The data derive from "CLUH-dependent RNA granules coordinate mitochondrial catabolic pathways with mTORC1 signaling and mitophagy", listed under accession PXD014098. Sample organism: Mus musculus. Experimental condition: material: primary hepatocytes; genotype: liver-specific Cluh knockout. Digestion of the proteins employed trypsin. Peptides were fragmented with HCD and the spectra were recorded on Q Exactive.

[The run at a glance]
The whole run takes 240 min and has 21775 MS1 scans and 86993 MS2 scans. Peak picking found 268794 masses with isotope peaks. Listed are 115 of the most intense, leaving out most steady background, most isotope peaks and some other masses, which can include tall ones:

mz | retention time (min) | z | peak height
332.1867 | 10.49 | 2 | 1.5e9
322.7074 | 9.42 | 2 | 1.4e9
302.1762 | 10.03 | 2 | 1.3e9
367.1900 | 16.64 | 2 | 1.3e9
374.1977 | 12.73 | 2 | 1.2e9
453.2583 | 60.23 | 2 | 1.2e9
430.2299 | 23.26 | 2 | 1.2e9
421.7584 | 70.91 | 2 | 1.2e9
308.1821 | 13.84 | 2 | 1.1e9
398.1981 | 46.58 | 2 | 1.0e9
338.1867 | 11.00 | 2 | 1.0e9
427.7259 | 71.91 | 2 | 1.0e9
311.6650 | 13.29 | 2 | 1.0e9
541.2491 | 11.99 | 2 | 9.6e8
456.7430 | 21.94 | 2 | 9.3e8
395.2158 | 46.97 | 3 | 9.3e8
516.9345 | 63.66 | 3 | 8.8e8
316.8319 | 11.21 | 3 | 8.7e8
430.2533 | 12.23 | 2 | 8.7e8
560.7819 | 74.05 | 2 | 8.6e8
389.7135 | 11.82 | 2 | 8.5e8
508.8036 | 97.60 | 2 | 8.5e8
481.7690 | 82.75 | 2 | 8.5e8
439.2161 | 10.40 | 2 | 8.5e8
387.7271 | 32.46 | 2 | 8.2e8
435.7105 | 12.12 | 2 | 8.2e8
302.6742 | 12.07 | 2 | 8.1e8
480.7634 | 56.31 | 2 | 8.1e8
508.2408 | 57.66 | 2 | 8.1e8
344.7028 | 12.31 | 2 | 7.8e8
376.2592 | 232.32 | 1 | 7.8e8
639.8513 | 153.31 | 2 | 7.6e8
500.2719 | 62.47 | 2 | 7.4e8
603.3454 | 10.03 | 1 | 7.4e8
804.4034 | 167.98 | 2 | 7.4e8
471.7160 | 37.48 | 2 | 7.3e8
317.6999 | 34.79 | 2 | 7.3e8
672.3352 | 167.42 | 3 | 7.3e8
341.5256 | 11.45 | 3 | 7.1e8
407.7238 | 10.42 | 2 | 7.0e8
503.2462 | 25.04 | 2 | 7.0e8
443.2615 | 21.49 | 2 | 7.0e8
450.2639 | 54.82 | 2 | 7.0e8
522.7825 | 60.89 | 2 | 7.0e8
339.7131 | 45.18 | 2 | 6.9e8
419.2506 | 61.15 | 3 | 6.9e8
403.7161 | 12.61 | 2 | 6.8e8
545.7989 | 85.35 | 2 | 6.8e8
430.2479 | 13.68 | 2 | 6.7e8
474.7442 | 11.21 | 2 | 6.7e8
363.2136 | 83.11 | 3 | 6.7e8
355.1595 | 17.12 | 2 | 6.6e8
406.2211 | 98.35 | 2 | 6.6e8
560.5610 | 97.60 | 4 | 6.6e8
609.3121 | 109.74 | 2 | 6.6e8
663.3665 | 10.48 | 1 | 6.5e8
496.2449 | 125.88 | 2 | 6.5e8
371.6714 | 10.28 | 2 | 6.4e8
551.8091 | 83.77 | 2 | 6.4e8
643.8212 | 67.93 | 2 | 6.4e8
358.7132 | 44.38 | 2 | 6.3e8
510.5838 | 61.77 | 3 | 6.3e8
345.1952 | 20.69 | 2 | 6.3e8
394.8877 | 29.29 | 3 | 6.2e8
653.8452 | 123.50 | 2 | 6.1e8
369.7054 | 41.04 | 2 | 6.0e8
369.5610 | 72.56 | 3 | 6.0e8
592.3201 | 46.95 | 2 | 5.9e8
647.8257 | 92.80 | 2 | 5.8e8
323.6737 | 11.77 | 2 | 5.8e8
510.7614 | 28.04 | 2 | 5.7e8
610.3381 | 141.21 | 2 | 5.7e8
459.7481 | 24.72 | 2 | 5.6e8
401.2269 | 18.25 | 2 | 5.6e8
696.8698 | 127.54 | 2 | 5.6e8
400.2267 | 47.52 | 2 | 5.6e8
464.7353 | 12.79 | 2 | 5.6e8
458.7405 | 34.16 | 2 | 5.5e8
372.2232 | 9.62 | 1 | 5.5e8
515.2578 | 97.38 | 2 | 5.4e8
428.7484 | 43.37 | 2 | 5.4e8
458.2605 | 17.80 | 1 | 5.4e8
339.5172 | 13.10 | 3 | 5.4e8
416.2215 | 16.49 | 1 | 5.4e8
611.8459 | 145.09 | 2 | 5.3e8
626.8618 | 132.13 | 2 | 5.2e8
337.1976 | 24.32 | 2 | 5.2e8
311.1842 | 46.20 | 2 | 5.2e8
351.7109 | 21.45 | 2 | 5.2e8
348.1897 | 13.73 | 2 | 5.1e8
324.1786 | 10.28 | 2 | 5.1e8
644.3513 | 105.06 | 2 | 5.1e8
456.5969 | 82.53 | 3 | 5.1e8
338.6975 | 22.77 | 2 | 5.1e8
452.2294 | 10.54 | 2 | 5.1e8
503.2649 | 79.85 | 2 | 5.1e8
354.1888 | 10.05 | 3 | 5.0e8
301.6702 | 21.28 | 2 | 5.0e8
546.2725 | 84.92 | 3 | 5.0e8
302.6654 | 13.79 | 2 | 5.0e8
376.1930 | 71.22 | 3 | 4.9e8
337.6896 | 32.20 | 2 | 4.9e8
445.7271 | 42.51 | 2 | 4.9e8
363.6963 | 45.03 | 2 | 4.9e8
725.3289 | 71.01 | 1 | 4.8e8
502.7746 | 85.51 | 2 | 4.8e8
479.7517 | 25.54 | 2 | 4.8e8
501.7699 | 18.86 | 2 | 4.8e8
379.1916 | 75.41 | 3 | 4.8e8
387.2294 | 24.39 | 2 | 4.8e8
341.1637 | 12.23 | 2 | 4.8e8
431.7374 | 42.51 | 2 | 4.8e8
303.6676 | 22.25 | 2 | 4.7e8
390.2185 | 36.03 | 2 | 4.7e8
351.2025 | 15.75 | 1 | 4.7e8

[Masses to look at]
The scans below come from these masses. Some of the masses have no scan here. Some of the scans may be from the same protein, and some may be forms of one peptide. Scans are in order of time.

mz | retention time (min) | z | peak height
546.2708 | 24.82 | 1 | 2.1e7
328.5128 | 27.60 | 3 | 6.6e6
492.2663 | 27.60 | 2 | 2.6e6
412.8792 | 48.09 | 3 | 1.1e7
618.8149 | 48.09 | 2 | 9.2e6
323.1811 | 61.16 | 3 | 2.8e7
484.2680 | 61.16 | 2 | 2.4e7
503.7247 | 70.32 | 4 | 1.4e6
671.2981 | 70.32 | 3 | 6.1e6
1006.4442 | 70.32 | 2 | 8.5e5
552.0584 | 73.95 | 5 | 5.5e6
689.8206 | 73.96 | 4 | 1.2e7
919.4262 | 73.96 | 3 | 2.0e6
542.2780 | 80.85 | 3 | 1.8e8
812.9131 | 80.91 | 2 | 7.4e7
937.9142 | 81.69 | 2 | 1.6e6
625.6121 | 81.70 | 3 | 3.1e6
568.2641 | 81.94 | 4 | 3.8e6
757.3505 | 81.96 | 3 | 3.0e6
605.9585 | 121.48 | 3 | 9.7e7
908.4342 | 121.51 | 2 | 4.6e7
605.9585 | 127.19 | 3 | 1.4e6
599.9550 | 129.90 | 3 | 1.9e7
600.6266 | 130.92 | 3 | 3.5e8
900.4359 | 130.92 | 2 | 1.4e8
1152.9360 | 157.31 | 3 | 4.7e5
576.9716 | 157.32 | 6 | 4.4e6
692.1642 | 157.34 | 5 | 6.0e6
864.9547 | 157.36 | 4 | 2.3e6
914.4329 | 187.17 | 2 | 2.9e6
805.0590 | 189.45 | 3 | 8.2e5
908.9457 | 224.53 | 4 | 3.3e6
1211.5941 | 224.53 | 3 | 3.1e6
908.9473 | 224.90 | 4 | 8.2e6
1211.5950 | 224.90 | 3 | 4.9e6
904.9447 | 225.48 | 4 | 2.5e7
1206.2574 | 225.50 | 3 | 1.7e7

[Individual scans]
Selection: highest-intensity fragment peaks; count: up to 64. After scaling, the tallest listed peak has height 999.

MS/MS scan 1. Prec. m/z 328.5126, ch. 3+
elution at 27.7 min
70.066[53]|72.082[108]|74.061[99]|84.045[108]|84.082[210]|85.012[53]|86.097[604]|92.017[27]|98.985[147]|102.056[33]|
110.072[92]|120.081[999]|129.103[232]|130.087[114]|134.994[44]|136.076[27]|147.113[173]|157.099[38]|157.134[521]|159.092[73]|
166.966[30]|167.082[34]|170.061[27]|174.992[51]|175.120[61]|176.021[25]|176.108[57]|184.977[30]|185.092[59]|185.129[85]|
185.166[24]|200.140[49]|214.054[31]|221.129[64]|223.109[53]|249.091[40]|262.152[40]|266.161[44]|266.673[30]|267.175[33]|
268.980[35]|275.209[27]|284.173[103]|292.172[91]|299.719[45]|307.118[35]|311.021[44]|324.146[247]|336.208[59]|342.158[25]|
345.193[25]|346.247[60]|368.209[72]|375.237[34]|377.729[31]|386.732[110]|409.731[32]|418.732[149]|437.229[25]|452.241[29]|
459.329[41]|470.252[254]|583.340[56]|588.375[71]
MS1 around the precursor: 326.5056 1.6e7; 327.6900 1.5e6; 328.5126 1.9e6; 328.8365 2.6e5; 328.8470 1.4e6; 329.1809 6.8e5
Ion assignments:
mz,ion
147.11,y1 +K
74.06,y1²⁺
275.21,y2 +K
346.25,y3 +A
459.33,y4 +L
588.38,y5 +E
368.21,y6²⁺ +M(ox)
418.73,y7²⁺ +T
129.10,y1-H2O
130.09,y1-NH3
336.21,y6-CH4SO²⁺
386.73,y7-CH4SO²⁺
409.73,y7-H2O²⁺
221.13,a2
84.05,immonium E-H2O
84.08,immonium K-NH3
86.10,immonium L/I
102.06,immonium E
120.08,immonium F
Candidate sequences:
1) FTM(ox)ELAKK [99%]
Protein: Glutamate dehydrogenase 1, mitochondrial (Glud1, P26443)

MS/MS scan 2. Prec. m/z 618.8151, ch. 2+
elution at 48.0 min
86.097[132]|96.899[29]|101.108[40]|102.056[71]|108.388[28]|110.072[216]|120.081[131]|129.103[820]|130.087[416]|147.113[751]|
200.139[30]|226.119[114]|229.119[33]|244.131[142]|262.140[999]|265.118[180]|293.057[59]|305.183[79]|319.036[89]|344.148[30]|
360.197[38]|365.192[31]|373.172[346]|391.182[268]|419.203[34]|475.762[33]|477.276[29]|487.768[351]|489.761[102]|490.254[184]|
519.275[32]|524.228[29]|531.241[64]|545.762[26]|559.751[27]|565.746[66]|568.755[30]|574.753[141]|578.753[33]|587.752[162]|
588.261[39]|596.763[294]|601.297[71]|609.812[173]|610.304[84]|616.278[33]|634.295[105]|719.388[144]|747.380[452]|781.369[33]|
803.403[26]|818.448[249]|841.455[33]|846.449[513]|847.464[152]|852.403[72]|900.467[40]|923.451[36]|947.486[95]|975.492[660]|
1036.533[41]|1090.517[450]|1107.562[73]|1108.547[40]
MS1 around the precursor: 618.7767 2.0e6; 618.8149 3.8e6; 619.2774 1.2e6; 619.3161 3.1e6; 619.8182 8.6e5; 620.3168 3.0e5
Ion assignments:
mz,ion
147.11,y1 +K
262.14,y2 +D
391.18,y3 +E
490.25,y4 +V
487.77,y9²⁺
419.20,b3 +FDR
634.30,b6 +GAS
747.38,b7 +I
846.45,b8 +V
975.49,b9 +E
1090.52,b10 +D
545.76,b10²⁺
129.10,y1-H2O
130.09,y1-NH3
244.13,y2-H2O
373.17,y3-H2O
365.19,b7-H2O²⁺
719.39,a7
818.45,a8
609.81,p-H2O²⁺
610.30,p-NH3²⁺
229.12,int(VE)
344.15,int(VED)
86.10,immonium L/I
101.11,immonium K
102.06,immonium E
120.08,immonium F
Candidate sequences:
1) FDRGASIVEDK [99%]
Protein: Glutamate dehydrogenase 1, mitochondrial (Glud1, P26443)

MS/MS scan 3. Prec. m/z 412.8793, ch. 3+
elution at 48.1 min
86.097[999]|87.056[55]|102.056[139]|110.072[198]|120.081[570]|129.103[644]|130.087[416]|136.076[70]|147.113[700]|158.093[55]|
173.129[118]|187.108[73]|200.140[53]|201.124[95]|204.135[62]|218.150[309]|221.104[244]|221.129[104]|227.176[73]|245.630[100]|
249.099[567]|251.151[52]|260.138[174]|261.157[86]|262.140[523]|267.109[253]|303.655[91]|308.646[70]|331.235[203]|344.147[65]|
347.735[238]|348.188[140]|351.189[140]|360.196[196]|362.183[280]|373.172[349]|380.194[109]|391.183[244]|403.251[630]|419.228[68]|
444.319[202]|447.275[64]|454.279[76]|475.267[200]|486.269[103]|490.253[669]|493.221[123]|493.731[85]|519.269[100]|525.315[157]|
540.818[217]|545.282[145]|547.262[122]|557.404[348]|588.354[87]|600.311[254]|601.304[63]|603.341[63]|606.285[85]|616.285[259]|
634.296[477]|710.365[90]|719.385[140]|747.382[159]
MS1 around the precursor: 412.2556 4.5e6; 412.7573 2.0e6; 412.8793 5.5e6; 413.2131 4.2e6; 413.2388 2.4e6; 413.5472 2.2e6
The same neutral mass as scan 2, at another charge and at about the same time. Shared peaks include that scan's b6, b7, y1, y2, y3 and y4.
Ion assignments:
mz,ion
147.11,y1 +K
262.14,y2 +D
391.18,y3 +E
490.25,y4 +V
245.63,y4²⁺
603.34,y5 +I
545.28,y10²⁺
547.26,b5
634.30,b6 +S
747.38,b7 +I
129.10,y1-H2O
130.09,y1-NH3
373.17,y3-H2O
616.29,b6-H2O
308.65,b6-H2O²⁺
519.27,a5
719.39,a7
173.13,int(SI-CO)
201.12,int(SI)
344.15,int(VED)
86.10,immonium L/I
102.06,immonium E
120.08,immonium F
Candidate sequences:
1) FDRGASIVEDK [99%]
Protein: Glutamate dehydrogenase 1, mitochondrial (Glud1, P26443)

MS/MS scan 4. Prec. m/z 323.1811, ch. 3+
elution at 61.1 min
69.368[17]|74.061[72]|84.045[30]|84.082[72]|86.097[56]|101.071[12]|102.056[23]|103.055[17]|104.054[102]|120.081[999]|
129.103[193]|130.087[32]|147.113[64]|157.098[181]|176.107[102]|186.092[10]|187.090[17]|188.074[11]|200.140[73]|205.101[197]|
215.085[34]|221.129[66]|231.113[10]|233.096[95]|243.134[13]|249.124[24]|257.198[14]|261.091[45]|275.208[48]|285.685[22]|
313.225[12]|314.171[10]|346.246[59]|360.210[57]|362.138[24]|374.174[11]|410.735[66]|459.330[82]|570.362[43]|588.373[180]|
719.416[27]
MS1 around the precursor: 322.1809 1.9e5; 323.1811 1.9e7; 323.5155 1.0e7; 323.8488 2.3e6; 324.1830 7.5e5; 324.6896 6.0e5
Compared with scan 1, this peptide measures about 15.99 Da lighter. The peaks in common include scan 1's y1, y1²⁺, y2, y3, y4 and y5. Shifted by that mass, divided by the ion's charge: that scan's y6²⁺ to 360.21, y7²⁺ to 410.74.
Ion assignments:
mz,ion
147.11,y1 +K
74.06,y1²⁺
275.21,y2 +K
346.25,y3 +A
459.33,y4 +L
588.37,y5 +E
719.42,y6 +M
360.21,y6²⁺
410.74,y7²⁺ +T
249.12,b2 +FT
129.10,y1-H2O
130.09,y1-NH3
257.20,y2-H2O
570.36,y5-H2O
285.69,y5-H2O²⁺
231.11,b2-H2O
221.13,a2
200.14,int(AK)
205.10,int(TM-CO)
215.09,int(TM-H2O)
233.10,int(TM)
243.13,int(EL)
261.09,int(ME)
313.23,int(LAK)
314.17,int(ELA)
362.14,int(TME)
374.17,int(MEL)
84.05,immonium E-H2O
84.08,immonium K-NH3
86.10,immonium L/I
102.06,immonium E
104.05,immonium M
120.08,immonium F
Candidate sequences:
1) FTMELAKK [99%]
Protein: Glutamate dehydrogenase 1, mitochondrial (Glud1, P26443)

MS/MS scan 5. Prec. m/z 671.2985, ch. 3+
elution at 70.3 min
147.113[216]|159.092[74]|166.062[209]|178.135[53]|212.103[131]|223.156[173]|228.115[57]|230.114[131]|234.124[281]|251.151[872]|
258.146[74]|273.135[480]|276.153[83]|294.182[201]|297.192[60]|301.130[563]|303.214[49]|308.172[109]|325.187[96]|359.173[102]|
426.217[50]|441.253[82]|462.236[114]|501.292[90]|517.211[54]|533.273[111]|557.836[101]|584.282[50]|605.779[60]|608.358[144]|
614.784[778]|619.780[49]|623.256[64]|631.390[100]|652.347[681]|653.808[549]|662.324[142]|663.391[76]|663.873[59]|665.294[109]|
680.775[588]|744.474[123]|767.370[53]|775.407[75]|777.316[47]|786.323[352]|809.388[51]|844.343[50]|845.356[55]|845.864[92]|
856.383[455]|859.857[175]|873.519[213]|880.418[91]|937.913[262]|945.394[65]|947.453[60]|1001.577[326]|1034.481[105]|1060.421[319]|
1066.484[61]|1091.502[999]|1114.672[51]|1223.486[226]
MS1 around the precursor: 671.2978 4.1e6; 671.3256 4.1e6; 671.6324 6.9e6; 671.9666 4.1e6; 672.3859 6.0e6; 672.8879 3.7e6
Ion assignments:
mz,ion
147.11,y1 +K
294.18,y2 +F
441.25,y3 +F
652.35,y5 +PN
767.37,y6 +D
584.28,y9²⁺ +RED
856.38,y15²⁺
937.91,y16²⁺ +Y
301.13,b2 +HY
517.21,b4 +SE
623.26,b11²⁺
680.78,b12²⁺ +D
786.32,b14²⁺ +PN
859.86,b15²⁺ +F
777.32,b14-H2O²⁺
273.14,a2
665.29,p-H2O³⁺
359.17,int(PNF)
Candidate sequences:
1) HYSEAAADREDDPNFFK [99%]
Protein: Glutamate dehydrogenase 1, mitochondrial (Glud1, P26443)

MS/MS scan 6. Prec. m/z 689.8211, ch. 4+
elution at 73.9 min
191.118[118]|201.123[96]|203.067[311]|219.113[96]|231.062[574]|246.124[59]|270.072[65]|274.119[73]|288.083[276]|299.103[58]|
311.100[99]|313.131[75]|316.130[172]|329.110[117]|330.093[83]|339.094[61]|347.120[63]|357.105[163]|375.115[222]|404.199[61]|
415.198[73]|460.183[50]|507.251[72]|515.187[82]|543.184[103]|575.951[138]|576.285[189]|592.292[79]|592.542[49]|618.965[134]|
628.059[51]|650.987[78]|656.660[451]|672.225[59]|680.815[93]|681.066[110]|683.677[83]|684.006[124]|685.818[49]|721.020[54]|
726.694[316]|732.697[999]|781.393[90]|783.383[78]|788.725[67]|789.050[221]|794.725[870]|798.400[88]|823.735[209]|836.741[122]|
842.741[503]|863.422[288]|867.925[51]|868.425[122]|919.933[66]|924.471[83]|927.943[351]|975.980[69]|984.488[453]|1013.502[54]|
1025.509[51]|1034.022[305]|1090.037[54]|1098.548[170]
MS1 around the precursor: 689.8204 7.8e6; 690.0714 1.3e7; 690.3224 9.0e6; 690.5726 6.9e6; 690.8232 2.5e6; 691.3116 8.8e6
Ion assignments:
mz,ion
404.20,y3 +PC(cam)K
798.40,y6 +HRT
1013.50,y8 +SQ
507.25,y8²⁺
863.42,y14²⁺
575.95,y14³⁺
927.94,y15²⁺ +E
618.97,y15³⁺
984.49,y16²⁺ +I
656.66,y16³⁺
1034.02,y17²⁺ +V
1098.55,y18²⁺ +E
732.70,y18³⁺
794.73,y19³⁺ +W
823.74,y20³⁺ +S
842.74,y21³⁺ +G
231.06,b2 +DD
288.08,b3 +G
375.12,b4 +S
975.98,y16-NH3²⁺
1025.51,y17-NH3²⁺
1090.04,y18-NH3²⁺
270.07,b3-H2O
357.11,b4-H2O
543.18,b5-H2O
672.23,b6-H2O
203.07,a2
347.12,a4
246.12,int(SW-CO)
274.12,int(SW)
316.13,int(WE)
415.20,int(WEV)
460.18,int(GSWE)
576.29,y14³⁺ 13C
Candidate sequences:
1) DDGSWEVIEGYRAQHSQHRTPC(cam)K [99%]
Protein: Glutamate dehydrogenase 1, mitochondrial (Glud1, P26443)

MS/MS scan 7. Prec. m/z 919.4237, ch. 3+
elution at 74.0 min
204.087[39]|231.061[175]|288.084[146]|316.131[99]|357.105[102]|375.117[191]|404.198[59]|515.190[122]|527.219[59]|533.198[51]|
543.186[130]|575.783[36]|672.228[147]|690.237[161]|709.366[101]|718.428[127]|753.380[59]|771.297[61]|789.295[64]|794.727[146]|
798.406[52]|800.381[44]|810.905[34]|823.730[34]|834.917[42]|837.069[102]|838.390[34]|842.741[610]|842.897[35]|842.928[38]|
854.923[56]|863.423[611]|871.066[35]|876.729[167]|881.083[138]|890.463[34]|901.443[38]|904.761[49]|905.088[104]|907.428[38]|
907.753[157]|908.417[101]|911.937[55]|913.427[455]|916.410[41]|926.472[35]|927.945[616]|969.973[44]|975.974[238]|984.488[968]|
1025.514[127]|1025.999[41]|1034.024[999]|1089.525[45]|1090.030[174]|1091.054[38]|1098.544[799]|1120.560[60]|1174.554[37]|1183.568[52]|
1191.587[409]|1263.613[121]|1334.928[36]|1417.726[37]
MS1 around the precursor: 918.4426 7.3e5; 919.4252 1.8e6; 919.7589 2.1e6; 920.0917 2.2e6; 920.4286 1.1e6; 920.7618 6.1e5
Same neutral mass as scan 6, at another charge and at about the same time. Shared peaks include scan 6's y6, y14²⁺, y15²⁺, y16²⁺, y17²⁺, y18²⁺, y20³⁺ and y21³⁺.
Ion assignments:
mz,ion
404.20,y3 +PC(cam)K
798.41,y6 +HRT
926.47,y7 +Q
575.78,y9²⁺ +HS
753.38,y12²⁺ +RAQ
834.92,y13²⁺ +Y
863.42,y14²⁺ +G
927.95,y15²⁺ +E
984.49,y16²⁺ +I
1034.02,y17²⁺ +V
1098.54,y18²⁺ +E
1191.59,y19²⁺ +W
823.73,y20³⁺ +S
1263.61,y21²⁺ +G
842.74,y21³⁺
881.08,y22³⁺ +D
231.06,b2 +DD
288.08,b3 +G
375.12,b4 +S
690.24,b6 +WE
975.97,y16-NH3²⁺
1025.51,y17-NH3²⁺
1090.03,y18-NH3²⁺
357.11,b4-H2O
543.19,b5-H2O
672.23,b6-H2O
771.30,b7-H2O
913.43,p-H2O³⁺
316.13,int(WE)
Candidate sequences:
1) DDGSWEVIEGYRAQHSQHRTPC(cam)K [99%]
Protein: Glutamate dehydrogenase 1, mitochondrial (Glud1, P26443)

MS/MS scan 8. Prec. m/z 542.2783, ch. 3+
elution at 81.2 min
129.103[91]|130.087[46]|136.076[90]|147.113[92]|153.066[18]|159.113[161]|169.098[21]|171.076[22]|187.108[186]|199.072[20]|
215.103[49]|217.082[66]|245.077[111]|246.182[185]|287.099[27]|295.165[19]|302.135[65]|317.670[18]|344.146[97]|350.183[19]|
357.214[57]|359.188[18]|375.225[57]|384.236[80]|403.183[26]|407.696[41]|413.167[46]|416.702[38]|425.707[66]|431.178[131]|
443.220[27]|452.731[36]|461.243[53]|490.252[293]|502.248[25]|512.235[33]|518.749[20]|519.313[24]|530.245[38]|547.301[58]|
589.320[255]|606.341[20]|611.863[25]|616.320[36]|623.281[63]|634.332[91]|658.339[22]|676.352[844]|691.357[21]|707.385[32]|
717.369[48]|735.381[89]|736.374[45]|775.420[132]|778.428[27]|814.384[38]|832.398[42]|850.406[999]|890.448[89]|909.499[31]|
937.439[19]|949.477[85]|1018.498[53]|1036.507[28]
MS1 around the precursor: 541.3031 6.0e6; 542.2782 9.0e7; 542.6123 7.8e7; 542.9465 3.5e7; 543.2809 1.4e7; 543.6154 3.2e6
Ion assignments:
mz,ion
147.11,y1 +K
246.18,y2 +V
375.23,y3 +E
490.25,y4 +D
589.32,y5 +V
295.17,y5²⁺
676.35,y6 +S
775.42,y7 +V
890.45,y8 +D
384.24,b4
547.30,b5 +Y
634.33,b6 +S
317.67,b6²⁺
735.38,b7 +T
850.41,b8 +D
425.71,b8²⁺
949.48,b9 +V
1036.51,b10 +S
129.10,y1-H2O
130.09,y1-NH3
357.21,y3-H2O
658.34,y6-H2O
616.32,b6-H2O
717.37,b7-H2O
359.19,b7-H2O²⁺
832.40,b8-H2O
416.70,b8-H2O²⁺
1018.50,b10-H2O
606.34,a6
707.39,a7
159.11,int(VS-CO)
169.10,int(VS-H2O)
187.11,int(VS)
199.07,int(TD-H2O)
215.10,int(DV)
217.08,int(TD)
245.08,int(DE)
302.14,int(DVS)
344.15,int(VDE)
403.18,int(STDV)
431.18,int(SVDE)
136.08,immonium Y
Candidate sequences:
1) GGIRYSTDVSVDEVK [99%]
Protein: Glutamate dehydrogenase 1, mitochondrial (Glud1, P26443)

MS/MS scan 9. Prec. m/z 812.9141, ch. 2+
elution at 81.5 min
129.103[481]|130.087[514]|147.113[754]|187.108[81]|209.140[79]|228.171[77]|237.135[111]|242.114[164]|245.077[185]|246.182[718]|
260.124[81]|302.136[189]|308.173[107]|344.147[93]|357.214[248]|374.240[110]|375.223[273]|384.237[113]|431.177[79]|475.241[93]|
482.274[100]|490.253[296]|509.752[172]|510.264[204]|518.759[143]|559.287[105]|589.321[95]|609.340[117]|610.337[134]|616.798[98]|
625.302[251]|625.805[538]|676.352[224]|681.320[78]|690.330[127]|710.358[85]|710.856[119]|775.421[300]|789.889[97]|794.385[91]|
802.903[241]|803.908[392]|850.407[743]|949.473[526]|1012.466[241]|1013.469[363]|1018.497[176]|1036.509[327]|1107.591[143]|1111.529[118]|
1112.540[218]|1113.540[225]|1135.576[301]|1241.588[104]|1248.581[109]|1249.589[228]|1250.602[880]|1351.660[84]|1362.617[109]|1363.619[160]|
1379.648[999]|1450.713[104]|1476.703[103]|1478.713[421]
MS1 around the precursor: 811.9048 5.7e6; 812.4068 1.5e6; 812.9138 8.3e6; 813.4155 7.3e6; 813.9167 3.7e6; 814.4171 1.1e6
The same neutral mass as scan 8, in a different charge state and at about the same time. Recurring here: scan 8's b10, y1, y2, y3, y4, y5, y6 and y7.
Ion assignments:
mz,ion
147.11,y1 +K
246.18,y2 +V
375.22,y3 +E
490.25,y4 +D
589.32,y5 +V
676.35,y6 +S
775.42,y7 +V
1241.59,y11
384.24,b4
850.41,b8
949.47,b9 +V
475.24,b9²⁺
1036.51,b10 +S
518.76,b10²⁺
1135.58,b11 +V
1250.60,b12 +D
625.81,b12²⁺
1379.65,b13 +E
690.33,b13²⁺
1478.71,b14 +V
129.10,y1-H2O
130.09,y1-NH3
228.17,y2-H2O
357.21,y3-H2O
1018.50,b10-H2O
509.75,b10-H2O²⁺
559.29,b11-H2O²⁺
616.80,b12-H2O²⁺
1362.62,b13-NH3
681.32,b13-H2O²⁺
1351.66,a13
1450.71,a14
803.91,p-H2O²⁺
187.11,int(VS)
245.08,int(DE)
302.14,int(DVS)
344.15,int(VDE)
431.18,int(SVDE)
1363.62,b13-NH3 13C
Candidate sequences:
1) GGIRYSTDVSVDEVK [99%]
Protein: Glutamate dehydrogenase 1, mitochondrial (Glud1, P26443)

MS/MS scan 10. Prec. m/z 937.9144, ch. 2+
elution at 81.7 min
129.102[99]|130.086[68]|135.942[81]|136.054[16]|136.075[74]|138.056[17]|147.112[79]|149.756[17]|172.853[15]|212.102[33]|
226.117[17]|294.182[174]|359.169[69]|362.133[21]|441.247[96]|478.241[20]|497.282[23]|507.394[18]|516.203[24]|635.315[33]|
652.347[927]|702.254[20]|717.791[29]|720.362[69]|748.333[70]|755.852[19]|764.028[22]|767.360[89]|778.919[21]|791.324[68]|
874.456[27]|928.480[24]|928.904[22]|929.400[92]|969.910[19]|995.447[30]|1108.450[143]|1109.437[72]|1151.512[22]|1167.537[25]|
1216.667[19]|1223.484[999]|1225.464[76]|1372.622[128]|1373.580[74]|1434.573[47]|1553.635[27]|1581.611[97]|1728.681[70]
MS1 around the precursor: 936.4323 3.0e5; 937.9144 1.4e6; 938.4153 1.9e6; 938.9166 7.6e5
Against scan 5, the neutral mass is about 137.06 Da lighter. Shared peaks include scan 5's y1, y2, y3, y5 and y6. Moved by the same mass, divided by the ion's charge: scan 5's b14²⁺ to 717.79 (b13²⁺ here), b15²⁺ to 791.32 (b14²⁺ here).
Ion assignments:
mz,ion
147.11,y1 +K
294.18,y2 +F
441.25,y3 +F
652.35,y5 +PN
767.36,y6 +D
1167.54,y9 +RED
748.33,y13²⁺
1108.45,b10
1223.48,b11 +D
1434.57,b13 +PN
717.79,b13²⁺
791.32,b14²⁺ +F
1728.68,b15 +F
129.10,y1-H2O
130.09,y1-NH3
635.32,y5-NH3
362.13,b3-H2O
928.90,p-H2O²⁺
929.40,p-NH3²⁺
212.10,int(PN)
359.17,int(PNF)
516.20,int(DRED)
136.08,immonium Y
Candidate sequences:
1) YSEAAADREDDPNFFK [90%]
Protein: Glutamate dehydrogenase 1, mitochondrial (Glud1, P26443)

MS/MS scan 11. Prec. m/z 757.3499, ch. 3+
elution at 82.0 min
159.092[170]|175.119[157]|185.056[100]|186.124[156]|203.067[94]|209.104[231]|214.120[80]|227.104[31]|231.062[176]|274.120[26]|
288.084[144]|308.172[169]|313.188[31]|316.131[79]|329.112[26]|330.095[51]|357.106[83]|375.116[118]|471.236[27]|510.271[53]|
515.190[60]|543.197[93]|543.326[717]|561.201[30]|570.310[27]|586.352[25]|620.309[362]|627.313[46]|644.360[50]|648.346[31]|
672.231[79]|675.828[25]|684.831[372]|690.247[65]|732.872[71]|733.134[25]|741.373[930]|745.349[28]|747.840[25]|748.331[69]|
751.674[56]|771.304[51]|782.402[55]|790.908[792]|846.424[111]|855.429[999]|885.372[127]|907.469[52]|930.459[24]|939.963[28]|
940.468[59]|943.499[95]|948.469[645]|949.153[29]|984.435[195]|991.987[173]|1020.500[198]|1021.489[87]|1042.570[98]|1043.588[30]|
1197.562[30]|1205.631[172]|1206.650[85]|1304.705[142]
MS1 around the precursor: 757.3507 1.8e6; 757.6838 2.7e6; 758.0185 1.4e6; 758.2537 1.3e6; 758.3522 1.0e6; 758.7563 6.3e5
Against scan 7, the neutral mass is about 486.22 Da lighter. The peaks in common include scan 7's b2, b3 and b4. Shifted by that mass, divided by the ion's charge: scan 7's y12²⁺ to 510.27 (y8²⁺ here), y14²⁺ to 620.31 (y10²⁺ here), y15²⁺ to 684.83 (y11²⁺ here), y16²⁺ to 741.37 (y12²⁺ here), y17²⁺ to 790.91 (y13²⁺ here).
Ion assignments:
mz,ion
175.12,y1 +R
510.27,y8²⁺
620.31,y10²⁺ +GY
684.83,y11²⁺ +E
741.37,y12²⁺ +I
790.91,y13²⁺ +V
855.43,y14²⁺ +E
948.47,y15²⁺ +W
991.99,y16²⁺ +S
1020.50,y17²⁺ +G
231.06,b2 +DD
288.08,b3 +G
375.12,b4 +S
561.20,b5 +W
675.83,y11-H2O²⁺
782.40,y13-NH3²⁺
846.42,y14-H2O²⁺
939.96,y15-NH3²⁺
357.11,b4-H2O
672.23,b6-H2O
771.30,b7-H2O
203.07,a2
751.67,p-NH3³⁺
274.12,int(SW)
316.13,int(WE)
159.09,immonium W
940.47,y15-NH3²⁺ 13C
Candidate sequences:
1) DDGSWEVIEGYRAQHSQHR [99%]
Protein: Glutamate dehydrogenase 1, mitochondrial (Glud1, P26443)

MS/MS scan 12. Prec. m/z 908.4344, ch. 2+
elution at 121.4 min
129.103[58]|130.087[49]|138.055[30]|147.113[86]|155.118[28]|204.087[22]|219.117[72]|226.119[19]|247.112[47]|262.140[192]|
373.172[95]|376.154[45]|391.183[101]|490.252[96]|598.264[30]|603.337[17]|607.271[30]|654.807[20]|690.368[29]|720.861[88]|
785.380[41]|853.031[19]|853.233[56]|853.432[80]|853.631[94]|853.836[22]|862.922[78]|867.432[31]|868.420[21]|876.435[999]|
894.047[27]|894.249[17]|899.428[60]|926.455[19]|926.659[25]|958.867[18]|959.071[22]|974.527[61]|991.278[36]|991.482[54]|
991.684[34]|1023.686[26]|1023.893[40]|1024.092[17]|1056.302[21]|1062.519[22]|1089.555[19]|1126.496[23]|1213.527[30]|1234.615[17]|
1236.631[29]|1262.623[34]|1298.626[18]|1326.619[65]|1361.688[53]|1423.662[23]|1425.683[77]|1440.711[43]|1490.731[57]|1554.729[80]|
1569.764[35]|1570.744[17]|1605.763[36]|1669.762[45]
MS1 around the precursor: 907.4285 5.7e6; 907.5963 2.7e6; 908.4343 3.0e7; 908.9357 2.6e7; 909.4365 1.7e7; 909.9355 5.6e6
Compared with scan 3, this peptide measures about 579.24 Da heavier. The peaks in common include scan 3's y1, y2, y3, y4 and y5. Moved by the same mass: that scan's b5 to 1126.50 (b10 here), b6 to 1213.53 (b11 here), b7 to 1326.62 (b12 here).
Ion assignments:
mz,ion
147.11,y1 +K
262.14,y2 +D
391.18,y3 +E
490.25,y4 +V
603.34,y5 +I
690.37,y6 +S
974.53,y9 +RGA
1089.56,y10 +D
1236.63,y11 +F
1440.71,y13 +GF
720.86,y13²⁺
1569.76,y14 +E
785.38,y14²⁺
247.11,b2 +M(ox)V
376.15,b3 +E
1126.50,b10
1213.53,b11 +S
607.27,b11²⁺
1326.62,b12 +I
1425.68,b13 +V
1554.73,b14 +E
1669.76,b15 +D
129.10,y1-H2O
130.09,y1-NH3
373.17,y3-H2O
598.26,b11-H2O²⁺
1262.62,b12-CH4SO
654.81,b12-H2O²⁺
1361.69,b13-CH4SO
1490.73,b14-CH4SO
1605.76,b15-CH4SO
219.12,a2
1298.63,a12
876.44,p-CH4SO²⁺
899.43,p-H2O²⁺
Candidate sequences:
1) M(ox)VEGFFDRGASIVEDK [99%]
Protein: Glutamate dehydrogenase 1, mitochondrial (Glud1, P26443)

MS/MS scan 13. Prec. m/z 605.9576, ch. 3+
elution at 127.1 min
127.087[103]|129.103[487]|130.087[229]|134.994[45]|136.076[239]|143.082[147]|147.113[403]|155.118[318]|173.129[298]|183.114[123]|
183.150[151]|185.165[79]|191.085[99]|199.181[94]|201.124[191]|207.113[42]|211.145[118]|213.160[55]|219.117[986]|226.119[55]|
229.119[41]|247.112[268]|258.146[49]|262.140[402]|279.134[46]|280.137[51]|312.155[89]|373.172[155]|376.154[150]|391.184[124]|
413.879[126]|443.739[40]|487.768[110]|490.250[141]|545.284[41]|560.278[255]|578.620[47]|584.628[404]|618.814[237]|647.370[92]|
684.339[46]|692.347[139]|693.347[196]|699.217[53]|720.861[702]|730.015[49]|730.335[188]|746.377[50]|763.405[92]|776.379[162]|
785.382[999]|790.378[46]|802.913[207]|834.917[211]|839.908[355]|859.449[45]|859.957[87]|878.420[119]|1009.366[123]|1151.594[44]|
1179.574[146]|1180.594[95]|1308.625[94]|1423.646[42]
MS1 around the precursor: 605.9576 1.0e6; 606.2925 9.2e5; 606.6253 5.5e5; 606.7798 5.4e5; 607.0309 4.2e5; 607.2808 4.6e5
The same neutral mass as scan 12, at another charge, but 6 min later. Shared peaks include scan 12's b2, b3, y1, y2, y3, y4, y13²⁺ and y14²⁺.
Ion assignments:
mz,ion
147.11,y1 +K
262.14,y2 +D
391.18,y3 +E
490.25,y4 +V
487.77,y9²⁺
545.28,y10²⁺ +D
618.81,y11²⁺ +F
692.35,y12²⁺ +F
720.86,y13²⁺ +G
785.38,y14²⁺ +E
834.92,y15²⁺ +V
247.11,b2 +M(ox)V
376.15,b3 +E
129.10,y1-H2O
130.09,y1-NH3
373.17,y3-H2O
776.38,y14-H2O²⁺
183.11,b2-CH4SO
312.16,b3-CH4SO
219.12,a2
584.63,p-CH4SO³⁺
173.13,int(SI-CO)
185.17,int(IV-CO)
201.12,int(SI)
213.16,int(IV)
229.12,int(VE)
Candidate sequences:
1) M(ox)VEGFFDRGASIVEDK [99%]
Protein: Glutamate dehydrogenase 1, mitochondrial (Glud1, P26443)

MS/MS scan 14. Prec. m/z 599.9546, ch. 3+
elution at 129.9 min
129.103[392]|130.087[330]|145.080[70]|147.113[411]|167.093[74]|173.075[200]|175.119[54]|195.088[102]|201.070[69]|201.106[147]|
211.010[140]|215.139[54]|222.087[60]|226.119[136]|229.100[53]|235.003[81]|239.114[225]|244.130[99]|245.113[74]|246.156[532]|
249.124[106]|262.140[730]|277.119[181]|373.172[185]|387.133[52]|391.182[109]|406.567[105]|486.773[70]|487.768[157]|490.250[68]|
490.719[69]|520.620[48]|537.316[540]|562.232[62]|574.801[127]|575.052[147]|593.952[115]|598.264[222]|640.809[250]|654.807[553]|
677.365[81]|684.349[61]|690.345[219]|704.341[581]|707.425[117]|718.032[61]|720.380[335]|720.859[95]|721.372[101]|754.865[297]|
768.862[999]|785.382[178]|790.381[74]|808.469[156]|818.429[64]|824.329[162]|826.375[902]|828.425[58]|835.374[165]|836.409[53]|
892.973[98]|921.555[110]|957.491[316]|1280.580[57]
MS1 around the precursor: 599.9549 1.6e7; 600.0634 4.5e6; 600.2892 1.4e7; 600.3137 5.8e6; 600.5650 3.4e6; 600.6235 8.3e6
Ion assignments: -
Candidate sequences: none found

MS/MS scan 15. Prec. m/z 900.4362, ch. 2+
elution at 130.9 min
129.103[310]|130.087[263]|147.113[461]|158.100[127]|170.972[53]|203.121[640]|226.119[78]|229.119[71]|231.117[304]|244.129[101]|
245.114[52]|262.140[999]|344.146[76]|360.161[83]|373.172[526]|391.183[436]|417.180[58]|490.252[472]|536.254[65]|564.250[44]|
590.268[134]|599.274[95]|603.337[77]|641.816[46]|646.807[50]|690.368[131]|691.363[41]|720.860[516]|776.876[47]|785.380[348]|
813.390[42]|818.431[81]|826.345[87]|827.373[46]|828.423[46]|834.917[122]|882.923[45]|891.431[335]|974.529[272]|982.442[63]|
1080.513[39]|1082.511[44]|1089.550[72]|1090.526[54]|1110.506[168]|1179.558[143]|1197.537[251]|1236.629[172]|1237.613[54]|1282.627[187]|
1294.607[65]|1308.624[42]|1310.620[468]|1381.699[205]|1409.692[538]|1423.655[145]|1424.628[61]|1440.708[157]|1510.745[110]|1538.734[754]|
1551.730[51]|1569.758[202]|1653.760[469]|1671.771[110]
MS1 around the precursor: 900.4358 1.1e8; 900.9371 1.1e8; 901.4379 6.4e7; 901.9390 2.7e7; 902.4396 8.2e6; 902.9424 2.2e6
Against scan 13, this peptide measures about 15.99 Da lighter. The peaks in common include scan 13's y1, y2, y3, y4, y13²⁺, y14²⁺ and y15²⁺. Moved by the same mass: scan 13's b2 to 231.12, b3 to 360.16.
Ion assignments:
mz,ion
147.11,y1 +K
262.14,y2 +D
391.18,y3 +E
490.25,y4 +V
603.34,y5 +I
690.37,y6 +S
818.43,y8 +GA
974.53,y9 +R
1089.55,y10 +D
1236.63,y11 +F
1440.71,y13 +GF
720.86,y13²⁺
1569.76,y14 +E
785.38,y14²⁺
834.92,y15²⁺ +V
231.12,b2 +MV
360.16,b3 +E
417.18,b4 +G
564.25,b5 +F
826.35,b7 +FD
982.44,b8 +R
1110.51,b10 +GA
1197.54,b11 +S
599.27,b11²⁺
1310.62,b12 +I
1409.69,b13 +V
1538.73,b14 +E
1653.76,b15 +D
129.10,y1-H2O
130.09,y1-NH3
244.13,y2-H2O
245.11,y2-NH3
373.17,y3-H2O
776.88,y14-NH3²⁺
590.27,b11-H2O²⁺
646.81,b12-H2O²⁺
203.12,a2
536.25,a5
1082.51,a10
1282.63,a12
1381.70,a13
1510.75,a14
891.43,p-H2O²⁺
229.12,int(VE)
344.15,int(VED)
Candidate sequences:
1) MVEGFFDRGASIVEDK [99%]
Protein: Glutamate dehydrogenase 1, mitochondrial (Glud1, P26443)

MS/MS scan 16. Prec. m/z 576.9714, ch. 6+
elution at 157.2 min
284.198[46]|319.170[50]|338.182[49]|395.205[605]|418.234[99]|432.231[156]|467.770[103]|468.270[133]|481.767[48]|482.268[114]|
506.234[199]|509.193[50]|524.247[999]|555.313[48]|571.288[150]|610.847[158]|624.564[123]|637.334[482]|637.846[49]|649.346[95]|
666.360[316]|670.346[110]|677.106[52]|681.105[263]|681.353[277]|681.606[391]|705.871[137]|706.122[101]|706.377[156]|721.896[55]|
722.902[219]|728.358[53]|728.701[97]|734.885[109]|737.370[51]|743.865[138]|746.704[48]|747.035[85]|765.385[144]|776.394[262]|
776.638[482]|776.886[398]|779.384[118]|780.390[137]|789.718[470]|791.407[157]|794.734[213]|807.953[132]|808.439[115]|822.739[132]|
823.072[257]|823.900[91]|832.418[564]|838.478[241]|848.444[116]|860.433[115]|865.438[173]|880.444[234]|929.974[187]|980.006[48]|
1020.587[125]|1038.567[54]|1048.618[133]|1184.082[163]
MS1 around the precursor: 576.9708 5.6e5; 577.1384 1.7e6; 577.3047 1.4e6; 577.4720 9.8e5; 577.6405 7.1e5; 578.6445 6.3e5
Ion assignments:
mz,ion
338.18,y2 +YR
395.21,y3 +G
524.25,y4 +E
637.33,y5 +I
319.17,y5²⁺
865.44,y7 +EV
794.73,y20³⁺
832.42,y21³⁺ +L
432.23,b7²⁺
481.77,b8²⁺ +V
506.23,y4-H2O
509.19,int(PC(cam)NH)
Candidate sequences:
1) IIKPC(cam)NHVLSLSFPIRRDDGSWEVIEGYR [90%]
Protein: Glutamate dehydrogenase 1, mitochondrial (Glud1, P26443)

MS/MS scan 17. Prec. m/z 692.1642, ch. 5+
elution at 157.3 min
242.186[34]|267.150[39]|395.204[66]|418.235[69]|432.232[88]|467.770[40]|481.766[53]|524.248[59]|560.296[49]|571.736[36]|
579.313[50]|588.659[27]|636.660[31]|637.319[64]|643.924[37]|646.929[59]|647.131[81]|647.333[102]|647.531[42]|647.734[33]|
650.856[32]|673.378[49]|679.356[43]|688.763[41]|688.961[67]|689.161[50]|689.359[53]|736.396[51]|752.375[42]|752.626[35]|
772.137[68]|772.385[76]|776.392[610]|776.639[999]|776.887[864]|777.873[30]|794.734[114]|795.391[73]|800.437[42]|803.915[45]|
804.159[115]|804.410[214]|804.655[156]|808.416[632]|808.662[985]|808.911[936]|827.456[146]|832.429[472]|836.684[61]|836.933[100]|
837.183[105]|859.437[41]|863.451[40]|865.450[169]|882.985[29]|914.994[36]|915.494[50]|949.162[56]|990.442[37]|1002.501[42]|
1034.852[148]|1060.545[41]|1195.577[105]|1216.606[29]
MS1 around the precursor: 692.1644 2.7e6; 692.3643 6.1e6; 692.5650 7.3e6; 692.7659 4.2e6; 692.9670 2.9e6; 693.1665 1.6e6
The same neutral mass as scan 16, in a different charge state and at about the same time. Shared peaks include scan 16's b7²⁺, b8²⁺, y3, y4, y5, y7, y20³⁺ and y21³⁺.
Ion assignments:
mz,ion
395.20,y3 +GYR
524.25,y4 +E
637.32,y5 +I
736.40,y6 +V
865.45,y7 +E
1195.58,y10 +GSW
794.73,y20³⁺
832.43,y21³⁺ +L
949.16,y24³⁺ +NHV
1002.50,y25³⁺ +C(cam)
1034.85,y26³⁺ +P
646.93,y27⁵⁺ +K
863.45,b7
432.23,b7²⁺
481.77,b8²⁺ +V
673.38,b12-NH3²⁺
688.76,p-NH3⁵⁺
647.13,y27⁵⁺ 13C
647.33,y27⁵⁺ 13C2
647.53,y27⁵⁺ 13C3
688.96,p-NH3⁵⁺ 13C
689.16,p-NH3⁵⁺ 13C2
689.36,p-NH3⁵⁺ 13C3
Candidate sequences:
1) IIKPC(cam)NHVLSLSFPIRRDDGSWEVIEGYR [90%]
Protein: Glutamate dehydrogenase 1, mitochondrial (Glud1, P26443)

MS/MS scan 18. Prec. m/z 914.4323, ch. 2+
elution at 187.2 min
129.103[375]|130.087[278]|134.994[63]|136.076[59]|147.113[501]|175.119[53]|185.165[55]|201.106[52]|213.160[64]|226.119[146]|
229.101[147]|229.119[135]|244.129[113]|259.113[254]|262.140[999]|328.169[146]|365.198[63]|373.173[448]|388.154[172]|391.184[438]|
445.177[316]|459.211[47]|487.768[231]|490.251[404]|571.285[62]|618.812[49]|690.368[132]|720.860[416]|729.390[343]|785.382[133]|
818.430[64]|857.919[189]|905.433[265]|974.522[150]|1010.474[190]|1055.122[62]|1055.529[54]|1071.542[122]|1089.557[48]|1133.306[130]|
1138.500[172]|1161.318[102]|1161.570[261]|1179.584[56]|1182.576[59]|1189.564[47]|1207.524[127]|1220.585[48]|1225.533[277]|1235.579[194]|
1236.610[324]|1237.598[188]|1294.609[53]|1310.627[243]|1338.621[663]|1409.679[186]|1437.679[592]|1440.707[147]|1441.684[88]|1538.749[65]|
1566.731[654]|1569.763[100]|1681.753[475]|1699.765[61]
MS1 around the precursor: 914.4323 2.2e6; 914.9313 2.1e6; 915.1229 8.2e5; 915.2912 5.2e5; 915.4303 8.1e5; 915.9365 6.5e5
Relative to scan 15, the neutral mass is about 27.99 Da heavier. Recurring here: scan 15's y8, y9, y10, y11, y13, y13²⁺, y14 and y14²⁺. Shifted by that mass: that scan's b2 to 259.11, b3 to 388.15, b4 to 445.18, b10 to 1138.50, b11 to 1225.53.
Ion assignments:
mz,ion
147.11,y1 +K
262.14,y2 +D
391.18,y3 +E
490.25,y4 +V
690.37,y6 +SI
818.43,y8 +GA
974.52,y9 +R
487.77,y9²⁺
1089.56,y10 +D
1236.61,y11 +F
618.81,y11²⁺
1440.71,y13 +GF
720.86,y13²⁺
1569.76,y14 +E
785.38,y14²⁺
259.11,b2 +(fo)-MV
388.15,b3 +E
445.18,b4 +G
1138.50,b10
1225.53,b11 +S
1338.62,b12 +I
1437.68,b13 +V
1566.73,b14 +E
1681.75,b15 +D
129.10,y1-H2O
130.09,y1-NH3
244.13,y2-H2O
373.17,y3-H2O
1071.54,y10-H2O
1207.52,b11-H2O
1310.63,a12
905.43,p-H2O²⁺
185.17,int(IV-CO)
213.16,int(IV)
229.12,int(VE)
Candidate sequences:
1) (fo)-MVEGFFDRGASIVEDK [80%]
2) something else [20%]
Protein: Glutamate dehydrogenase 1, mitochondrial (Glud1, P26443), if the peptide is right

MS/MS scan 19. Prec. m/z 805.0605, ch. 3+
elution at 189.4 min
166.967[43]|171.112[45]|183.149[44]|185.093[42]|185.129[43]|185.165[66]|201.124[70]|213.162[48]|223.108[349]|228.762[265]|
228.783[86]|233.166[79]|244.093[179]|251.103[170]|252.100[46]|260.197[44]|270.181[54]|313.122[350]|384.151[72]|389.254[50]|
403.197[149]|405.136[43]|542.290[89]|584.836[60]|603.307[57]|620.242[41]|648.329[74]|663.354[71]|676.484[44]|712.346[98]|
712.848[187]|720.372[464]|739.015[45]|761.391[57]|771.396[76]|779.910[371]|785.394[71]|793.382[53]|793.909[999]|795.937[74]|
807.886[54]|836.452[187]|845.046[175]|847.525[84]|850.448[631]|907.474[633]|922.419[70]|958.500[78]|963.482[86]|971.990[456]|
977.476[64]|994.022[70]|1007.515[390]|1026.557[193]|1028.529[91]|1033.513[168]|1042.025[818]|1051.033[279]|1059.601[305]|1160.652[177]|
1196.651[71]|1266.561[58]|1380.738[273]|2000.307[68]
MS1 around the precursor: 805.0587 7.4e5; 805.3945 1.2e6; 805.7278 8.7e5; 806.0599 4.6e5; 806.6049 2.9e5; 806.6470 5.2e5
Ion assignments:
mz,ion
313.12,y2 +YM
201.12,b2 +IS
1026.56,b10
542.29,b11²⁺ +G
1196.65,b12 +I
663.35,b13²⁺ +E
720.37,b14²⁺ +N
793.91,b15²⁺ +F
850.45,b16²⁺ +I
907.47,b17²⁺ +N
971.99,b18²⁺ +E
1007.52,b19²⁺ +A
1051.03,b20²⁺ +S
785.39,b15-NH3²⁺
963.48,b18-NH3²⁺
1042.03,b20-H2O²⁺
171.11,int(GI)
223.11,int(SY-CO)
244.09,int(EN)
251.10,int(SY)
Candidate sequences:
1) ISATGRGVFHGIENFINEASYM [99%]
Protein: Glutamate dehydrogenase 1, mitochondrial (Glud1, P26443)

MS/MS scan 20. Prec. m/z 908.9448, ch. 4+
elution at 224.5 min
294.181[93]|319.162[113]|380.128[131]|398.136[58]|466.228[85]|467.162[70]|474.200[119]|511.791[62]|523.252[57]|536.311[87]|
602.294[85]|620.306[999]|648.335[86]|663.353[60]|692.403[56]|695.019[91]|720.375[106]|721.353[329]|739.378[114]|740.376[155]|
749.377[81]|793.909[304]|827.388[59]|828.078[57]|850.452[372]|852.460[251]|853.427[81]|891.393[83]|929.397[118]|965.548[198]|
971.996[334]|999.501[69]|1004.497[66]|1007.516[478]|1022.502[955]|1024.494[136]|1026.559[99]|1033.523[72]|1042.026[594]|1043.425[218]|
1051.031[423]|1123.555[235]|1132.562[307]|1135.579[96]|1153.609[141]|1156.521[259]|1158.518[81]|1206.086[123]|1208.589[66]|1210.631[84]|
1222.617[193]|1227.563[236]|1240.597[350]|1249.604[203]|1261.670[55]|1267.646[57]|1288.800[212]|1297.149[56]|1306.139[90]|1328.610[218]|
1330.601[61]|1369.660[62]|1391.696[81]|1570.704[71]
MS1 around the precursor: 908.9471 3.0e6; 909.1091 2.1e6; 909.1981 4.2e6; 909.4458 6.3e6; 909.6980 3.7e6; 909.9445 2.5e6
Relative to scan 19, this peptide measures about 1219.59 Da heavier. Shared peaks include that scan's b10, b13²⁺, b14²⁺, b15²⁺, b16²⁺, b18²⁺, b19²⁺ and b20²⁺.
Ion assignments:
mz,ion
319.16,y3 +GDK
466.23,y4 +F
523.25,y5 +G
620.31,y6 +P
721.35,y7 +T
1022.50,y10 +LGM
1135.58,y11 +I
1222.62,y12 +S
1369.66,y13 +M(ox)
1026.56,b10
663.35,b13²⁺ +GIE
720.38,b14²⁺ +N
793.91,b15²⁺ +F
850.45,b16²⁺ +I
972.00,b18²⁺ +NE
648.34,b18³⁺
1007.52,b19²⁺ +A
1051.03,b20²⁺ +S
1132.56,b21²⁺ +Y
1206.09,b22²⁺ +M(ox)
1249.60,b23²⁺ +S
1306.14,b24²⁺ +I
602.29,y6-H2O
1004.50,y10-H2O
1042.03,b20-H2O²⁺
1123.56,b21-H2O²⁺
1240.60,b23-H2O²⁺
380.13,int(SYM(ox)-H2O)
398.14,int(SYM(ox))
474.20,int(PGFGD)
Candidate sequences:
1) ISATGRGVFHGIENFINEASYM(ox)SILGMTPGFGDK [99%]
Protein: Glutamate dehydrogenase 1, mitochondrial (Glud1, P26443)

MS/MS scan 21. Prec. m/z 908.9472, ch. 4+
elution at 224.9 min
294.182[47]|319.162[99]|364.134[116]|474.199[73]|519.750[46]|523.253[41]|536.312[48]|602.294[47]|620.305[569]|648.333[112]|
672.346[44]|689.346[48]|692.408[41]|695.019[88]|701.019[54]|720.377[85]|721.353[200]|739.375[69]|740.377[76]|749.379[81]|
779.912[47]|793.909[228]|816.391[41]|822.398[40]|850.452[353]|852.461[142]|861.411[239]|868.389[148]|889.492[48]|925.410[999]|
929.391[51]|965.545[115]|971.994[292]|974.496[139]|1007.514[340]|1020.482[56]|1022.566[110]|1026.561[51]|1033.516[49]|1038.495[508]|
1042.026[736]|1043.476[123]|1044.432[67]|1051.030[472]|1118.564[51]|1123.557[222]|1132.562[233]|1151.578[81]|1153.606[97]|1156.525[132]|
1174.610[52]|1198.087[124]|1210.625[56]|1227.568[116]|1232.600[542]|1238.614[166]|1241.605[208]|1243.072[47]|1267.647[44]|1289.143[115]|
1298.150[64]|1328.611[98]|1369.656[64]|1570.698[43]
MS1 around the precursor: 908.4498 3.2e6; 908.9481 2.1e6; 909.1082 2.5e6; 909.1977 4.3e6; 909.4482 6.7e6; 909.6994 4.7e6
Same precursor as scan 20 and at about the same time. A modification may sit on another residue here, which would move the fragments between the two sites. The peaks in common include scan 20's b19²⁺, b20²⁺, b21²⁺, y3, y5, y6, y7 and y13.
Ion assignments:
mz,ion
319.16,y3 +GDK
523.25,y5 +GF
620.31,y6 +P
721.35,y7 +T
868.39,y8 +M(ox)
925.41,y9 +G
1038.50,y10 +L
519.75,y10²⁺
1151.58,y11 +I
1238.61,y12 +S
1369.66,y13 +M
889.49,b9
720.38,b14²⁺
793.91,b15²⁺ +F
850.45,b16²⁺ +I
971.99,b18²⁺ +NE
648.33,b18³⁺
1007.51,b19²⁺ +A
1051.03,b20²⁺ +S
701.02,b20³⁺
1132.56,b21²⁺ +Y
1198.09,b22²⁺ +M
1241.61,b23²⁺ +S
1298.15,b24²⁺ +I
602.29,y6-H2O
861.41,y9-CH4SO
974.50,y10-CH4SO
1020.48,y10-H2O
1174.61,y12-CH4SO
1042.03,b20-H2O²⁺
1123.56,b21-H2O²⁺
1232.60,b23-H2O²⁺
1289.14,b24-H2O²⁺
474.20,int(PGFGD)
Candidate sequences:
1) ISATGRGVFHGIENFINEASYMSILGM(ox)TPGFGDK [99%]
Protein: Glutamate dehydrogenase 1, mitochondrial (Glud1, P26443)

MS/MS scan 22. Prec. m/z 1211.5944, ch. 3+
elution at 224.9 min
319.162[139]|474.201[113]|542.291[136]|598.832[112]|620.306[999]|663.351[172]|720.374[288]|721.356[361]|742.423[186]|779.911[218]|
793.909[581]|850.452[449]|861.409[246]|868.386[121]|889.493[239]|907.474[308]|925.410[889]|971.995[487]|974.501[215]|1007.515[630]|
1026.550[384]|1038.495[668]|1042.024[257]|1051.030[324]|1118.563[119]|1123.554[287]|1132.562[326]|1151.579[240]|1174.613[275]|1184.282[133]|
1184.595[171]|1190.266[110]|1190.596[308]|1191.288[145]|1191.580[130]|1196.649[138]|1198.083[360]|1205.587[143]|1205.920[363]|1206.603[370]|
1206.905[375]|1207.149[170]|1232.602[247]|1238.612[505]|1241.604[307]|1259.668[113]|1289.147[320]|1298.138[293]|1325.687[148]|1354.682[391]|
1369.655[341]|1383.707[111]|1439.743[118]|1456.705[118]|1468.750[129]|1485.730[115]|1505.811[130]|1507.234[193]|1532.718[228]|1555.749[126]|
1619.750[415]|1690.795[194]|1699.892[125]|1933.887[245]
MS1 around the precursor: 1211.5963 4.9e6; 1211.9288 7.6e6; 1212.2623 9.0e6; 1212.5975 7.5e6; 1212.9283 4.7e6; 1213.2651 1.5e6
Same neutral mass as scan 21, at another charge and at about the same time. Shared peaks include scan 21's y6, y7, y8, y9, y10, y11, y12 and y13.
Ion assignments:
mz,ion
319.16,y3 +GDK
620.31,y6 +PGF
721.36,y7 +T
868.39,y8 +M(ox)
925.41,y9 +G
1038.50,y10 +L
1151.58,y11 +I
1238.61,y12 +S
1369.66,y13 +M
1532.72,y14 +Y
1619.75,y15 +S
1690.80,y16 +A
1933.89,y18 +NE
742.42,b8
889.49,b9 +F
1026.55,b10 +H
542.29,b11²⁺ +G
1196.65,b12 +I
598.83,b12²⁺
663.35,b13²⁺ +E
1439.74,b14 +N
720.37,b14²⁺
793.91,b15²⁺ +F
1699.89,b16 +I
850.45,b16²⁺
907.47,b17²⁺ +N
972.00,b18²⁺ +E
1007.52,b19²⁺ +A
1051.03,b20²⁺ +S
1132.56,b21²⁺ +Y
1198.08,b22²⁺ +M
1241.60,b23²⁺ +S
1298.14,b24²⁺ +I
1354.68,b25²⁺ +L
1456.71,b27²⁺ +GM(ox)
1507.23,b28²⁺ +T
1555.75,b29²⁺ +P
861.41,y9-CH4SO
974.50,y10-CH4SO
1174.61,y12-CH4SO
1042.02,b20-H2O²⁺
1123.55,b21-H2O²⁺
1232.60,b23-H2O²⁺
1190.27,p-CH4SO³⁺
1205.59,p-H2O³⁺
1205.92,p-NH3³⁺
474.20,int(PGFGD)
1190.60,p-CH4SO³⁺ 13C
Candidate sequences:
1) ISATGRGVFHGIENFINEASYMSILGM(ox)TPGFGDK [99%]
Protein: Glutamate dehydrogenase 1, mitochondrial (Glud1, P26443)

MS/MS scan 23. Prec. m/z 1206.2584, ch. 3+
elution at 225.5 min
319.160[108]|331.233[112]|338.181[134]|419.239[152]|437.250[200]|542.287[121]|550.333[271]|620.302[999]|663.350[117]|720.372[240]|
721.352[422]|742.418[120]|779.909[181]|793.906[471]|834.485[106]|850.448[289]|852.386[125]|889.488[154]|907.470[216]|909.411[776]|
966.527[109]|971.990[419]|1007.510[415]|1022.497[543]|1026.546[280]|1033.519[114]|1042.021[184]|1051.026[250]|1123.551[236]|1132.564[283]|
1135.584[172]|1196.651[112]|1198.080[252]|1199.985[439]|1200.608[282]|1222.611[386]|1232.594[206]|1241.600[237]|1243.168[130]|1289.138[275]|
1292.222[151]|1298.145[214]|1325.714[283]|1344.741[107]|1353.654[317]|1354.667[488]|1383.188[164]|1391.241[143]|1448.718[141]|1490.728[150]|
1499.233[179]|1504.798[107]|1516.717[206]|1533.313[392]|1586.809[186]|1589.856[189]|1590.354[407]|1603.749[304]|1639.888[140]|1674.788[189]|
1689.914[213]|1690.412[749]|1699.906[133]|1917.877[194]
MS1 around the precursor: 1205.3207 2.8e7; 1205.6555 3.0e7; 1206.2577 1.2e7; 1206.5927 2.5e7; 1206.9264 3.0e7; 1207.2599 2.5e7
Relative to scan 20, the neutral mass is about 16.00 Da lighter. The peaks in common include scan 20's b20²⁺, b21²⁺, y3, y6, y7, y10, y11 and y12. Shifted by that mass, divided by the ion's charge: scan 20's b22²⁺ to 1198.08, b23²⁺ to 1241.60, b24²⁺ to 1298.15, y13 to 1353.65.
Ion assignments:
mz,ion
319.16,y3 +GDK
620.30,y6 +PGF
721.35,y7 +T
852.39,y8 +M
909.41,y9 +G
1022.50,y10 +L
1135.58,y11 +I
1222.61,y12 +S
1353.65,y13 +M
1516.72,y14 +Y
1603.75,y15 +S
1674.79,y16 +A
1917.88,y18 +NE
742.42,b8
889.49,b9 +F
1026.55,b10 +H
542.29,b11²⁺ +G
1196.65,b12 +I
663.35,b13²⁺ +E
720.37,b14²⁺ +N
1586.81,b15 +F
793.91,b15²⁺
850.45,b16²⁺ +I
907.47,b17²⁺ +N
971.99,b18²⁺ +E
1007.51,b19²⁺ +A
1051.03,b20²⁺ +S
1132.56,b21²⁺ +Y
1198.08,b22²⁺ +M
1241.60,b23²⁺ +S
1298.15,b24²⁺ +I
1354.67,b25²⁺ +L
1383.19,b26²⁺ +G
1448.72,b27²⁺ +M
1499.23,b28²⁺ +T
1042.02,b20-H2O²⁺
1123.55,b21-H2O²⁺
1232.59,b23-H2O²⁺
1289.14,b24-H2O²⁺
1490.73,b28-NH3²⁺
Candidate sequences:
1) ISATGRGVFHGIENFINEASYMSILGMTPGFGDK [99%]
Protein: Glutamate dehydrogenase 1, mitochondrial (Glud1, P26443)
Likely also present: HVTVIGGGLMGAGIAQVAAATGHTVVLVDQTEDILAK, 3+, precursor 1204.99. Ions: y3 331.23, b3 338.18, b4 437.25, b5 550.33, b9 834.49

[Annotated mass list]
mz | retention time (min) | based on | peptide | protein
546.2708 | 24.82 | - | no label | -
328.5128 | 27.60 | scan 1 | FTM(ox)ELAKK | Glud1
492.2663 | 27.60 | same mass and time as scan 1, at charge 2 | FTM(ox)ELAKK | Glud1
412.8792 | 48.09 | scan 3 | FDRGASIVEDK | Glud1
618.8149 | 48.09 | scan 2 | FDRGASIVEDK | Glud1
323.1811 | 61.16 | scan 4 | FTMELAKK | Glud1
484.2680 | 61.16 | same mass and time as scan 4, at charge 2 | FTMELAKK | Glud1
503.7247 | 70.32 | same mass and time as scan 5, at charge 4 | HYSEAAADREDDPNFFK | Glud1
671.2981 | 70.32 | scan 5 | HYSEAAADREDDPNFFK | Glud1
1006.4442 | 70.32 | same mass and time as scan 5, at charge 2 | HYSEAAADREDDPNFFK | Glud1
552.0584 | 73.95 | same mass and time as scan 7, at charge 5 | DDGSWEVIEGYRAQHSQHRTPC(cam)K | Glud1
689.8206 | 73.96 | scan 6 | DDGSWEVIEGYRAQHSQHRTPC(cam)K | Glud1
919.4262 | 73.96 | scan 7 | DDGSWEVIEGYRAQHSQHRTPC(cam)K | Glud1
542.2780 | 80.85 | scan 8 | GGIRYSTDVSVDEVK | Glud1
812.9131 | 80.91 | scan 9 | GGIRYSTDVSVDEVK | Glud1
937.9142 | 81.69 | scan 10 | YSEAAADREDDPNFFK | Glud1
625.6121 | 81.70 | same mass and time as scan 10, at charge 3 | YSEAAADREDDPNFFK | Glud1
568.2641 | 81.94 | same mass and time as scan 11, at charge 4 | DDGSWEVIEGYRAQHSQHR | Glud1
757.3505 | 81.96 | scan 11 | DDGSWEVIEGYRAQHSQHR | Glud1
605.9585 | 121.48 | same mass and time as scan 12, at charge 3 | M(ox)VEGFFDRGASIVEDK | Glud1
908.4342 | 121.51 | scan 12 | M(ox)VEGFFDRGASIVEDK | Glud1
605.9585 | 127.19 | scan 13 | M(ox)VEGFFDRGASIVEDK | Glud1
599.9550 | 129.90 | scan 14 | no label | -
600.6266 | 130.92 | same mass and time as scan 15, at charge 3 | MVEGFFDRGASIVEDK | Glud1
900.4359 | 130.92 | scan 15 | MVEGFFDRGASIVEDK | Glud1
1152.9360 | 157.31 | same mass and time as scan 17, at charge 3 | IIKPC(cam)NHVLSLSFPIRRDDGSWEVIEGYR | Glud1
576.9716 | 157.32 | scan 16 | IIKPC(cam)NHVLSLSFPIRRDDGSWEVIEGYR | Glud1
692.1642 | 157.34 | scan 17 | IIKPC(cam)NHVLSLSFPIRRDDGSWEVIEGYR | Glud1
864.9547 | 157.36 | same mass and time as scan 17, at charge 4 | IIKPC(cam)NHVLSLSFPIRRDDGSWEVIEGYR | Glud1
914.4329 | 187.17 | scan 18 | (fo)-MVEGFFDRGASIVEDK (uncertain) | Glud1, if the peptide is right
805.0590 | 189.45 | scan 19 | ISATGRGVFHGIENFINEASYM | Glud1
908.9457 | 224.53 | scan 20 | ISATGRGVFHGIENFINEASYM(ox)SILGMTPGFGDK | Glud1
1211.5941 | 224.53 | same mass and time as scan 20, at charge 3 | ISATGRGVFHGIENFINEASYM(ox)SILGMTPGFGDK | Glud1
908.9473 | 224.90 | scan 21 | ISATGRGVFHGIENFINEASYMSILGM(ox)TPGFGDK | Glud1
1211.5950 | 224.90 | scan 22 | ISATGRGVFHGIENFINEASYMSILGM(ox)TPGFGDK | Glud1
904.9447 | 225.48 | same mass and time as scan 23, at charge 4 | ISATGRGVFHGIENFINEASYMSILGMTPGFGDK | Glud1
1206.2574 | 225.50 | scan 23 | ISATGRGVFHGIENFINEASYMSILGMTPGFGDK | Glud1

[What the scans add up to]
- Scans 1, 2, 3, 4, 5, 6, 7, 8, 9, 10, 11, 12, 13, 15, 16, 17, 19, 20, 21, 22 and 23: 11 peptides of Glutamate dehydrogenase 1, mitochondrial (Glud1, P26443). These scans cover residues 52-84, 108-162, 205-212 and 269-302 of its 558 residues. Scan 18 may belong here too.